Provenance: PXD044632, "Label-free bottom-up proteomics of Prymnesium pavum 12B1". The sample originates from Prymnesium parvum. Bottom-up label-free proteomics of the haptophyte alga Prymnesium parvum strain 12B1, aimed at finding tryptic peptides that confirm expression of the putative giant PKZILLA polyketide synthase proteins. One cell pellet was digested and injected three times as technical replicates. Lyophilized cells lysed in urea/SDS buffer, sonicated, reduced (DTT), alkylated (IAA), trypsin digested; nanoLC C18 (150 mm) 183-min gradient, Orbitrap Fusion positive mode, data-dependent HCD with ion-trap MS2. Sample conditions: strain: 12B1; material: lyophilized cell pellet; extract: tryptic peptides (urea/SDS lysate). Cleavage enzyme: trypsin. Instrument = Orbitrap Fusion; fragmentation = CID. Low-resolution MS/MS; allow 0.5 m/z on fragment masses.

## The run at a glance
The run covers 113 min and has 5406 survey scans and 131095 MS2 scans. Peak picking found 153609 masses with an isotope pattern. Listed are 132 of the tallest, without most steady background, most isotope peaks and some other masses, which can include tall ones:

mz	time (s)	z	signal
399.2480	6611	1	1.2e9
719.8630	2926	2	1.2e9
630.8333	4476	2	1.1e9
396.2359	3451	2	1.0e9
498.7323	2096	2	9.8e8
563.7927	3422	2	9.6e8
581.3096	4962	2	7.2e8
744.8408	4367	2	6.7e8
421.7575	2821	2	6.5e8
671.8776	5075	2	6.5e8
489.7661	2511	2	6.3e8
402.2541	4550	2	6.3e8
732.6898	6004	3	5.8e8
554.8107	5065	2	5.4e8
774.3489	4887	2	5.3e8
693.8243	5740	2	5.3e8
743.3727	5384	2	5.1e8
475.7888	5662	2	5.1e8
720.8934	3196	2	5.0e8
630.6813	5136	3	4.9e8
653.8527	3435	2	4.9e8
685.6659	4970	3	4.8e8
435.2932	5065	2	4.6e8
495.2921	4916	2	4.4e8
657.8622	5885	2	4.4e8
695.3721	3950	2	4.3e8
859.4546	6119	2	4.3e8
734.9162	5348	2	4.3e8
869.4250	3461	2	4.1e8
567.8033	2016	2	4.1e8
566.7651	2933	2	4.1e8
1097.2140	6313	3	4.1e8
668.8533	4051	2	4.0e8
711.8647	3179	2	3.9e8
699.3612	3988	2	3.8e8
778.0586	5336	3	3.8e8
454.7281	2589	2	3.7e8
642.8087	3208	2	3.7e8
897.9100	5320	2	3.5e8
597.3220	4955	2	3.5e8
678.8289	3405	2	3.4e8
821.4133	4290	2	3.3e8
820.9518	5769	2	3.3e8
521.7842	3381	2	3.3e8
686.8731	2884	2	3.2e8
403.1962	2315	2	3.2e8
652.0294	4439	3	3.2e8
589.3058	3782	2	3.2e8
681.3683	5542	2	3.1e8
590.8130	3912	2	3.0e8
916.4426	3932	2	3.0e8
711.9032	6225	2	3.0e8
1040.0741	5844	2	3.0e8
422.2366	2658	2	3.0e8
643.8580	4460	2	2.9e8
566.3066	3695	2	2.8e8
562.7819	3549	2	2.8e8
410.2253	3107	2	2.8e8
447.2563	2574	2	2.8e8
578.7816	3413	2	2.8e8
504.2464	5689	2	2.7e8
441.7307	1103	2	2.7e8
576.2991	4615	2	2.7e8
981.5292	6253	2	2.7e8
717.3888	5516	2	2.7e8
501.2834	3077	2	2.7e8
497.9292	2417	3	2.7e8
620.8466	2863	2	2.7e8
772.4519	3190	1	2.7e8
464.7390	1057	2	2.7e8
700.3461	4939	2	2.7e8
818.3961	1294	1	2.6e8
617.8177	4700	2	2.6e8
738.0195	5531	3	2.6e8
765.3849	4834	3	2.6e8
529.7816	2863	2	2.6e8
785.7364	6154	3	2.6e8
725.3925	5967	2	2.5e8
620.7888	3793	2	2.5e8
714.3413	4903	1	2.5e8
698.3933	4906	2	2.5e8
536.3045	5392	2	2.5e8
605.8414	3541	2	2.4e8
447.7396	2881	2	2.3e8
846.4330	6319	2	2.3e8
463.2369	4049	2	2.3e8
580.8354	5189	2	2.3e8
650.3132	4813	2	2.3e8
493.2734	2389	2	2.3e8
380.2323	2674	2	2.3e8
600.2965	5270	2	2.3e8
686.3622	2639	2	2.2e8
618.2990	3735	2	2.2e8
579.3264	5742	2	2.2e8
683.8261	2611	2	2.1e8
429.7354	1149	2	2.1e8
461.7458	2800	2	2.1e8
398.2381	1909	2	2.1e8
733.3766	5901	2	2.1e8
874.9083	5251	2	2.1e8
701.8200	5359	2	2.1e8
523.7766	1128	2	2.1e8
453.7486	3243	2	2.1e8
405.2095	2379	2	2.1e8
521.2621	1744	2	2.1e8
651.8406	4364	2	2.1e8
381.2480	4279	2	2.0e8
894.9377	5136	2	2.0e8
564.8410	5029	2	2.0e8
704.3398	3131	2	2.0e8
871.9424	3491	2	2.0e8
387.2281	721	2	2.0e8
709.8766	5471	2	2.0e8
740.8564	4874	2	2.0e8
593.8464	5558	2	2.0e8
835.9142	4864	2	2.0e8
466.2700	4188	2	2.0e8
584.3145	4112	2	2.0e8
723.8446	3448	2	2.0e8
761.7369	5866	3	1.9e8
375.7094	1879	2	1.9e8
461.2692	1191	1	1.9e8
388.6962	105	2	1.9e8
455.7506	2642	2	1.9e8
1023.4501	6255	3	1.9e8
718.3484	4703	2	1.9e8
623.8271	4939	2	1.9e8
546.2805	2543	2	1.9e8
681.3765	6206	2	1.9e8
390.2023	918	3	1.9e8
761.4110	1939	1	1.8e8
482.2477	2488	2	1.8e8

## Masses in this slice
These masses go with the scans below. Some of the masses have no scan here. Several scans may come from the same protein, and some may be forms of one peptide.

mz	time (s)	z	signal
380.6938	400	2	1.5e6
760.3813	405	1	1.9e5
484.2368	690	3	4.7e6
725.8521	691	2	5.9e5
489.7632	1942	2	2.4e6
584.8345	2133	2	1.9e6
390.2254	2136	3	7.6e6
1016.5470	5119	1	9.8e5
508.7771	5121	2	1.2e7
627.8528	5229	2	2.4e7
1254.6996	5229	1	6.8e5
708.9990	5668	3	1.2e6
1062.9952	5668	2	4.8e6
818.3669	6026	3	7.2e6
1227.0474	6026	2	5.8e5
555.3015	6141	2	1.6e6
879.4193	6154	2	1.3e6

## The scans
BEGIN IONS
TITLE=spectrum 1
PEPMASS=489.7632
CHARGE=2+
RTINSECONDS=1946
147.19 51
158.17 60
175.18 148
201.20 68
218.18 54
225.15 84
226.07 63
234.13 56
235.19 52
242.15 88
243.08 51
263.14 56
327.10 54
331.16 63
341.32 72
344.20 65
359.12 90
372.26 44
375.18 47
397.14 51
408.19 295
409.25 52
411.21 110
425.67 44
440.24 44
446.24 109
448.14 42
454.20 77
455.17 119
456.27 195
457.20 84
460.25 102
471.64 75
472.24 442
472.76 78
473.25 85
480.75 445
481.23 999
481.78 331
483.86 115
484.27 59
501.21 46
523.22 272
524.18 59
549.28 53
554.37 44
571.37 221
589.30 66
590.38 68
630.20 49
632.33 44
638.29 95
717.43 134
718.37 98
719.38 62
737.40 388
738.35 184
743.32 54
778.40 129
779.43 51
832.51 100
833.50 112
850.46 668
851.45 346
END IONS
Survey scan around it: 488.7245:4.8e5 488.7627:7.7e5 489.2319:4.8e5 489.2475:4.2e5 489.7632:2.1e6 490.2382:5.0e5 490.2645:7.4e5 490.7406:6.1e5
Hits:
1) KLVDDFNK: very strong
From: Pyruvate phosphate dikinase AMP/ATP-binding domain-containing protein (AB1Y20_016563, A0AB34IA73)
Interpreted peaks: parent-H2O++ = 481.23; y_7 = 850.46; y_6 = 737.40; y_7 iso1 = 851.45; y_3 = 408.19; y_4 = 523.22; b_5 = 571.37; b_4 = 456.27; y_6 iso1 = 738.35; y_7-NH3 = 833.50; b_7 = 832.51; y_5 = 638.29; b_2 = 242.15; b_2-NH3 = 225.15; b_3 = 341.32; y_4 iso1 = 524.18; y_3 iso1 = 409.25; y_1 = 147.19; b_5-NH3 = 554.37

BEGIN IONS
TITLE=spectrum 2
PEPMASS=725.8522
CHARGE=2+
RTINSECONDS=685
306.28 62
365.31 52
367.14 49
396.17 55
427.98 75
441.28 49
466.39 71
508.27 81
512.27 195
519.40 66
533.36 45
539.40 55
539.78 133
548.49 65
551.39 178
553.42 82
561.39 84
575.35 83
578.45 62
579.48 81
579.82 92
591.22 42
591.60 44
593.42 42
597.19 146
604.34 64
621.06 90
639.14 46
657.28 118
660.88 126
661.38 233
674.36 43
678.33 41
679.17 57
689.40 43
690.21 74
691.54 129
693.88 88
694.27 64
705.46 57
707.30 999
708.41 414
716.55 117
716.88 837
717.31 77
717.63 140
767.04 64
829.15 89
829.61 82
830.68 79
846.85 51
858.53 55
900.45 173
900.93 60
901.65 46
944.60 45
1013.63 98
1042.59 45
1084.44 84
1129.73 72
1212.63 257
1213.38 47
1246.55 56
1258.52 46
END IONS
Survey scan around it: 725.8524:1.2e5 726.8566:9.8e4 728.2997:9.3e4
Hits:
1) HTQALASETAHER: very strong
From: Pyruvate phosphate dikinase AMP/ATP-binding domain-containing protein (AB1Y20_016563, A0AB34IA73)
Interpreted peaks: parent-H2O++ = 716.88; y_11 = 1212.63; y_4 = 512.27; b_5 = 551.39; y_8 = 900.45; b_7-H2O = 691.54; y_12++ = 657.28; y_9 = 1013.63; y_10 = 1084.44; y_7 = 829.61; b_6-H2O = 604.34; b_3 = 367.14; y_3 = 441.28; b_12-H2O = 1258.52; b_5-H2O = 533.36

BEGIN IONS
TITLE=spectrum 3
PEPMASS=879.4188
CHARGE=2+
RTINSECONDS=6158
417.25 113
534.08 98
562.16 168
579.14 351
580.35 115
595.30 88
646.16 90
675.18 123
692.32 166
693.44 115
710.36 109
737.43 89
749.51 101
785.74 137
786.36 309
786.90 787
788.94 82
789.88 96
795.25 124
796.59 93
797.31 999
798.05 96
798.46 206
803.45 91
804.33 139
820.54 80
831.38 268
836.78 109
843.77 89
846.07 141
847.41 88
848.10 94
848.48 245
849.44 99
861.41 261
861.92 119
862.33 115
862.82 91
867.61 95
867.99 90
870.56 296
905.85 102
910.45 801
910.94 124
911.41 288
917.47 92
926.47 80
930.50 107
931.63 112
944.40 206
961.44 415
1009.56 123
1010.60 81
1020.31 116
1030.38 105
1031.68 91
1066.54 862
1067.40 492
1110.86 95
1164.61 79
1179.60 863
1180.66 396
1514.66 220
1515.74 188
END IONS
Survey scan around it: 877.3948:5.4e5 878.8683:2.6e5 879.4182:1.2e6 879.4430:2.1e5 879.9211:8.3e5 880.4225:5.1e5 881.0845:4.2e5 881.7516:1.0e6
Hits:
1) YSDNVLGVISDM[+15.9949]GFPK: very strong
From: Pyruvate phosphate dikinase AMP/ATP-binding domain-containing protein (AB1Y20_016563, A0AB34IA73)
Interpreted peaks: y_7 = 797.31; y_11 = 1179.60; y_10 = 1066.54; y_8 = 910.45; y_10 iso1 = 1067.40; b_9 = 961.44; y_11 iso1 = 1180.66; b_5 = 579.14; parent-H2O++ = 870.56; b_8-NH3 = 831.38; b_8 = 848.48; b_14 = 1514.66; b_9-NH3 = 944.40; b_14 iso1 = 1515.74; b_5-NH3 = 562.16; b_6 = 692.32; y_9 = 1009.56; y_6 = 710.36; b_8 iso1 = 849.44; y_15++ = 798.05; y_5 = 595.30; y_9 iso1 = 1010.60; a_8 = 820.54

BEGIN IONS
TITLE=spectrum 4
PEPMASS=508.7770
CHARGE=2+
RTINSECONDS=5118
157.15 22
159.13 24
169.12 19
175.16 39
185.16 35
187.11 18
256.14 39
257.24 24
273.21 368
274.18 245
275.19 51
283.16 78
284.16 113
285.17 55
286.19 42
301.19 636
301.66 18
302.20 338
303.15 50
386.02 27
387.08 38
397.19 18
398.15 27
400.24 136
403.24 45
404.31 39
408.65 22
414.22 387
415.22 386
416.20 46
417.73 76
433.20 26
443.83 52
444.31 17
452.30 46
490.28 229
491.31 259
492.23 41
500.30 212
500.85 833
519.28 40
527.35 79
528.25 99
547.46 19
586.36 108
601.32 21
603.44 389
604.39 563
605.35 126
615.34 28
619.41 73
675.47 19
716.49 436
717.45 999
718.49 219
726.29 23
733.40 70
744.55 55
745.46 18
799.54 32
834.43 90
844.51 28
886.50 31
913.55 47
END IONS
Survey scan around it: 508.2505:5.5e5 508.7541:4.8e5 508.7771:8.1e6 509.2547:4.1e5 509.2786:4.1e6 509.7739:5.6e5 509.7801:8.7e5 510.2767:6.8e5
Hits:
1) NWILSEVR: very strong
From: Pyruvate phosphate dikinase AMP/ATP-binding domain-containing protein (AB1Y20_016563, A0AB34IA73)
Interpreted peaks: b_2 = 301.19; y_6 = 716.49; y_5 = 603.44; b_3 = 414.22; a_2 = 273.21; y_4 = 490.28; b_2-NH3 = 284.16; y_5-NH3 or a_5 = 586.36; b_4 = 527.35; b_2-H2O = 283.16; y_3 = 403.24; y_1 = 175.16; y_2-H2O = 256.14; imm. W = 159.13; y_1-H2O = 157.15; b_3-NH3 = 397.19

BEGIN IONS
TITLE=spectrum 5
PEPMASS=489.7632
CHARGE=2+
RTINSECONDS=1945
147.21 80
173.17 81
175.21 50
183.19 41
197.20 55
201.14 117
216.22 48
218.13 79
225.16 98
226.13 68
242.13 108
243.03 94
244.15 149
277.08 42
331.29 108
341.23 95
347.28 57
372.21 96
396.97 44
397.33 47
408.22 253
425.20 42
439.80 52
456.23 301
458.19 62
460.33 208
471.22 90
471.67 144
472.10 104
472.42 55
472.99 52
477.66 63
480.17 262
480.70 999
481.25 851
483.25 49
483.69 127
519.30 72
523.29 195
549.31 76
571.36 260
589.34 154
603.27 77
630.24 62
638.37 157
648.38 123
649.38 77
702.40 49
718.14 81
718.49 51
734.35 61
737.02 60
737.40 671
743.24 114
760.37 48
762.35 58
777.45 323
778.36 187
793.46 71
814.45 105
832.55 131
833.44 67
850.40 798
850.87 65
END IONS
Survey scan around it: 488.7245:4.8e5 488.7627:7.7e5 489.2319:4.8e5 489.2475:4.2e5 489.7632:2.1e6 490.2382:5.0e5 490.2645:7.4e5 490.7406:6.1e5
Same precursor as scan 1 and at about the same time. The peaks in common include scan 1's b_5, b_7, y_1, y_3, y_4, y_5, y_6 and y_7.
Hits:
1) KLVDDFNK: very strong
From: Pyruvate phosphate dikinase AMP/ATP-binding domain-containing protein (AB1Y20_016563, A0AB34IA73)
Interpreted peaks: parent-H2O++ = 480.70; y_7 = 850.40; y_6 = 737.40; b_4 = 456.23; b_5 = 571.36; y_3 = 408.22; y_4 = 523.29; y_5 = 638.37; y_2-NH3 = 244.15; b_7 = 832.55; b_2 = 242.13; b_7-H2O = 814.45; b_2-NH3 = 225.16; b_3 = 341.23; y_1 = 147.21; b_6 = 718.49

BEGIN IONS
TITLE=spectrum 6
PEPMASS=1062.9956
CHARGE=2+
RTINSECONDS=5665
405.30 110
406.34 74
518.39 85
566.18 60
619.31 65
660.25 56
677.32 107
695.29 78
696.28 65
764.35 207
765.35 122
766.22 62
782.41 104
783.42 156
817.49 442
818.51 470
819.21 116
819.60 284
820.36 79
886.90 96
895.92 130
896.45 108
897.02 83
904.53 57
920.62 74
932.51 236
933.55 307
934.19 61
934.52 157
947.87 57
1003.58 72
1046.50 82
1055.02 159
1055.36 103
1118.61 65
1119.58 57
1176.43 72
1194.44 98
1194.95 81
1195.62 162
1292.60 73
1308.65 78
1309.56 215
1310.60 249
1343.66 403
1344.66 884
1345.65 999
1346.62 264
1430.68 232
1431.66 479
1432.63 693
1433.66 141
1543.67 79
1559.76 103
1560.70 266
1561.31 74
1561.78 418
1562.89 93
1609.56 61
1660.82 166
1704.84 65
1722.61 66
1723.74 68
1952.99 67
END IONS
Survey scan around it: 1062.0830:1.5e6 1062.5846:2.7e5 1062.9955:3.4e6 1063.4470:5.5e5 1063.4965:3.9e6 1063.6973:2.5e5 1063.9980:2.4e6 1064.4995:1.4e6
Hits:
1) MTSFVESPENADPTTLMVR: very strong
From: Pyruvate phosphate dikinase AMP/ATP-binding domain-containing protein (AB1Y20_016563, A0AB34IA73)
Interpreted peaks: y_7 = 817.49; y_12 = 1343.66; y_8 = 932.51; y_13 = 1430.68; b_7-H2O = 764.35; b_7-H2O iso1 = 765.35; y_3 = 405.30; b_6-H2O = 677.32; b_7 = 782.41; y_14 = 1559.76; y_4 = 518.39; b_12 = 1308.65; b_6 = 695.29; y_9 = 1003.58; b_11-NH3 = 1176.43; y_5 = 619.31; b_5 = 566.18

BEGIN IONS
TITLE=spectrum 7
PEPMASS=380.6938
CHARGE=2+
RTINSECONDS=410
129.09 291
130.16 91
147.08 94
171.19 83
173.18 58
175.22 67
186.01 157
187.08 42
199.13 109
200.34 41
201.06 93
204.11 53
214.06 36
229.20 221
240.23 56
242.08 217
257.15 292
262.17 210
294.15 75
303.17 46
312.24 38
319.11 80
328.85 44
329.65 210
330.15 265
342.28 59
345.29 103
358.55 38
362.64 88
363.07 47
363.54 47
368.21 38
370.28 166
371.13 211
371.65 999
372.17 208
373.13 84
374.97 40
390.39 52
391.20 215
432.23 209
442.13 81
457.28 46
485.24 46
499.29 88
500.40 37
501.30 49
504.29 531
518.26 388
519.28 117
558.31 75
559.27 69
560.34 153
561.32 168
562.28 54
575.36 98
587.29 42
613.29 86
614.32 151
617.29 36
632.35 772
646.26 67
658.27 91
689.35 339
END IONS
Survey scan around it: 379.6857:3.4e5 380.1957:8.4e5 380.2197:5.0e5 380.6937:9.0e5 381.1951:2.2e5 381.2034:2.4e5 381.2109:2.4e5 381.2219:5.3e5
Hits:
1) AGGALEDK: very strong
From: Pyruvate phosphate dikinase AMP/ATP-binding domain-containing protein (AB1Y20_016563, A0AB34IA73)
Interpreted peaks: parent-H2O++ = 371.65; y_6 = 632.35; y_4 = 504.29; y_7 = 689.35; b_4 = 257.15; b_2 = 129.09; a_4 = 229.20; y_3 = 391.20; y_2 = 262.17; b_5 = 370.28; b_3 = 186.01; b_7 = 614.32; y_7++ = 345.29; y_5 = 575.36; y_1 = 147.08; b_6 = 499.29; y_5-NH3 = 558.31; a_5 = 342.28; b_6 iso1 = 500.40

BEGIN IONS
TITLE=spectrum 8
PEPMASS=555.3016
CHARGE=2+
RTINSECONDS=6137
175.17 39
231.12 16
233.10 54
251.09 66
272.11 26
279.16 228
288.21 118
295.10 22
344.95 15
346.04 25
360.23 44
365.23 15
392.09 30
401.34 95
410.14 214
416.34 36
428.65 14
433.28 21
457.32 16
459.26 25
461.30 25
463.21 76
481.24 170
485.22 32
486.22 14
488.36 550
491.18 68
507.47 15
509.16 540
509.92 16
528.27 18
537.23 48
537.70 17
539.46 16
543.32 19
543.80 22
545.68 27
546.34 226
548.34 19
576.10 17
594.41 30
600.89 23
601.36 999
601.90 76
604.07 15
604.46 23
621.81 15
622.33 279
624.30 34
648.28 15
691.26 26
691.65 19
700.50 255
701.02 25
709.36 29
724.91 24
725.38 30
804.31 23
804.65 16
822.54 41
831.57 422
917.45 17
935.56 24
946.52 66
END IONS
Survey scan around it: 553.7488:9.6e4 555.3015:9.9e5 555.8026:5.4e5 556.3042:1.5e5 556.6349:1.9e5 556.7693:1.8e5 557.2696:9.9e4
Hits:
1) YDMVISLLR: very strong
From: Pyruvate phosphate dikinase AMP/ATP-binding domain-containing protein (AB1Y20_016563, A0AB34IA73)
Interpreted peaks: y_5 = 601.36; y_4 = 488.36; b_4 = 509.16; y_7 = 831.57; b_5 = 622.33; y_6 = 700.50; b_2 = 279.16; parent-H2O++ = 546.34; b_3 = 410.14; a_4 = 481.24; y_2 = 288.21; y_3 = 401.34; b_4-H2O = 491.18; a_2 = 251.09; y_8 = 946.52; b_7 = 822.54; y_1 = 175.17; y_7++ = 416.34; a_5 = 594.41; b_3-H2O = 392.09; b_6 = 709.36; b_6-H2O = 691.26; b_8 = 935.56; b_5-H2O = 604.46

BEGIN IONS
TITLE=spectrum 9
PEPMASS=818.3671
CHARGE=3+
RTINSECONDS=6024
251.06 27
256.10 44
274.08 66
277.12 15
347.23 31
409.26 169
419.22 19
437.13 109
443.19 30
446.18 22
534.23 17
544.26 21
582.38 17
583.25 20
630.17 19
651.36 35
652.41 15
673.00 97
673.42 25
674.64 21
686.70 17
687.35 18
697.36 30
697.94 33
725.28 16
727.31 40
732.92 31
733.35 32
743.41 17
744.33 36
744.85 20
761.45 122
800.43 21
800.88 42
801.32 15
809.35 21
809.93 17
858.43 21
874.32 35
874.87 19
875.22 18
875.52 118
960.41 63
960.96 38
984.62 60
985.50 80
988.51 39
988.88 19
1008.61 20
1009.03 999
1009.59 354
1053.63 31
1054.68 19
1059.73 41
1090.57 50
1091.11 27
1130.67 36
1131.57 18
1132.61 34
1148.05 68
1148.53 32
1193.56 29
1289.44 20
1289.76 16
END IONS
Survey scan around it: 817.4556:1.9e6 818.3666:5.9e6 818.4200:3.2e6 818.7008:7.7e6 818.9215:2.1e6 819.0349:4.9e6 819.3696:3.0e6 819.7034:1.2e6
Hits:
1) ASDYPGDFIDETGNERPDWLR: strong
From: Pyruvate phosphate dikinase AMP/ATP-binding domain-containing protein (AB1Y20_016563, A0AB34IA73)
Interpreted peaks: y_17++ = 1009.03; a_4 or y_10-H2O+++ = 409.26; b_16-H2O++ = 875.52; b_4 = 437.13; y_17+++ = 673.00; y_19++ = 1148.05; b_3 = 274.08; y_16++ = 960.41; y_18++ = 1090.57; b_3-H2O = 256.10; y_13++ = 800.88; y_12++ = 744.33; b_14-H2O++ = 732.92

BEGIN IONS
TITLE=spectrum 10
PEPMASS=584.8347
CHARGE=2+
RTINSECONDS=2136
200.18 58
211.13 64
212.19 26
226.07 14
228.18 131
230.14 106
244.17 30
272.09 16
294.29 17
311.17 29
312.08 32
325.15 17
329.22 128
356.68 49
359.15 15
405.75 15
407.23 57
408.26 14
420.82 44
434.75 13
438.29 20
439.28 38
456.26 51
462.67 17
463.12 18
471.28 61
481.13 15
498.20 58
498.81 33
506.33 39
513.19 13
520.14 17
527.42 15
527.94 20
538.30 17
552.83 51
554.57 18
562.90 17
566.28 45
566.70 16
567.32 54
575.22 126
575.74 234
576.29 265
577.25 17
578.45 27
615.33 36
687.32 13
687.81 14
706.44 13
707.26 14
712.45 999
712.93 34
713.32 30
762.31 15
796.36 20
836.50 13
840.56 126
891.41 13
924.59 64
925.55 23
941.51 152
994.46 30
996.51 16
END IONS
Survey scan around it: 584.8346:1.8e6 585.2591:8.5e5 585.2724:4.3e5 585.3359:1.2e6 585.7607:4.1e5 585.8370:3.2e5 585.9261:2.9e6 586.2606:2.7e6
Hits:
1) NLTKPPTIER: very strong
From: Pyruvate phosphate dikinase AMP/ATP-binding domain-containing protein (AB1Y20_016563, A0AB34IA73)
Interpreted peaks: y_6 = 712.45; parent-H2O++ = 575.74; y_8 = 941.51; b_2 = 228.18; b_3 = 329.22; y_7 = 840.56; b_2-NH3 = 211.13; y_8-NH3 = 924.59; y_8++ = 471.28; a_2 = 200.18; y_6++ = 356.68; y_7++ = 420.82; b_4-H2O = 439.28; y_5 = 615.33; b_3-NH3 = 312.08; b_9 = 994.46; b_3-H2O = 311.17; y_8-NH3 iso1 = 925.55; y_9++ = 527.94

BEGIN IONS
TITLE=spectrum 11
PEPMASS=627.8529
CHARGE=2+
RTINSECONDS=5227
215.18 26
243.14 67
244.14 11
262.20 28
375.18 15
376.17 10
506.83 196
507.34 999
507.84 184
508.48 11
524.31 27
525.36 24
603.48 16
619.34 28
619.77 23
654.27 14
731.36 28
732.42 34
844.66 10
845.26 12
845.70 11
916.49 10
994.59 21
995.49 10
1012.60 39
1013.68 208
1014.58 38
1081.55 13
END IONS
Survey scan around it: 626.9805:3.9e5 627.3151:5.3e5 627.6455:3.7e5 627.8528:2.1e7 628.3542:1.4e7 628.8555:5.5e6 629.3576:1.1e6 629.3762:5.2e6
Hits:
1) LEPALENIISR: very strong
From: Pyruvate phosphate dikinase AMP/ATP-binding domain-containing protein (AB1Y20_016563, A0AB34IA73)
Interpreted peaks: y_9++ = 506.83; b_2 = 243.14; y_9 = 1012.60; y_2 = 262.20; y_6 = 731.36; b_5 = 524.31; a_2 = 215.18; y_9-H2O = 994.59

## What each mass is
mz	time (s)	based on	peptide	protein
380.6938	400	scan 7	AGGALEDK	Pyruvate phosphate dikinase AMP/ATP-binding domain-containing protein (A0AB34IA73)
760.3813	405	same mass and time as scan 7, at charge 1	AGGALEDK	Pyruvate phosphate dikinase AMP/ATP-binding domain-containing protein (A0AB34IA73)
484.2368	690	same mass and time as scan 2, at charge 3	HTQALASETAHER	Pyruvate phosphate dikinase AMP/ATP-binding domain-containing protein (A0AB34IA73)
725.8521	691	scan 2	HTQALASETAHER	Pyruvate phosphate dikinase AMP/ATP-binding domain-containing protein (A0AB34IA73)
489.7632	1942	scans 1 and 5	KLVDDFNK	Pyruvate phosphate dikinase AMP/ATP-binding domain-containing protein (A0AB34IA73)
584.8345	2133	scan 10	NLTKPPTIER	Pyruvate phosphate dikinase AMP/ATP-binding domain-containing protein (A0AB34IA73)
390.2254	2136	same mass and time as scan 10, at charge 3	NLTKPPTIER	Pyruvate phosphate dikinase AMP/ATP-binding domain-containing protein (A0AB34IA73)
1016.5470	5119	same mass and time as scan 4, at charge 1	NWILSEVR	Pyruvate phosphate dikinase AMP/ATP-binding domain-containing protein (A0AB34IA73)
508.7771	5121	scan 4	NWILSEVR	Pyruvate phosphate dikinase AMP/ATP-binding domain-containing protein (A0AB34IA73)
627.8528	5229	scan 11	LEPALENIISR	Pyruvate phosphate dikinase AMP/ATP-binding domain-containing protein (A0AB34IA73)
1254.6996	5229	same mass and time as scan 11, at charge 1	LEPALENIISR	Pyruvate phosphate dikinase AMP/ATP-binding domain-containing protein (A0AB34IA73)
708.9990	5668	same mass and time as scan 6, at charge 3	MTSFVESPENADPTTLMVR	Pyruvate phosphate dikinase AMP/ATP-binding domain-containing protein (A0AB34IA73)
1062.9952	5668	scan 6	MTSFVESPENADPTTLMVR	Pyruvate phosphate dikinase AMP/ATP-binding domain-containing protein (A0AB34IA73)
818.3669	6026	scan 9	ASDYPGDFIDETGNERPDWLR	Pyruvate phosphate dikinase AMP/ATP-binding domain-containing protein (A0AB34IA73)
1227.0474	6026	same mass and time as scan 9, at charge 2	ASDYPGDFIDETGNERPDWLR	Pyruvate phosphate dikinase AMP/ATP-binding domain-containing protein (A0AB34IA73)
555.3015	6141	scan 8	YDMVISLLR	Pyruvate phosphate dikinase AMP/ATP-binding domain-containing protein (A0AB34IA73)
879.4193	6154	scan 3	YSDNVLGVISDM[+15.9949]GFPK	Pyruvate phosphate dikinase AMP/ATP-binding domain-containing protein (A0AB34IA73)

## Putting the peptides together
- Scans 1, 2, 3, 4, 5, 6, 7, 8, 9, 10 and 11: 10 peptides of Pyruvate phosphate dikinase AMP/ATP-binding domain-containing protein (AB1Y20_016563, A0AB34IA73). These scans cover residues 36-46, 53-60, 63-70, 109-118, 134-142, 275-287, 315-330, 462-490 and 496-514 of its 1113 residues.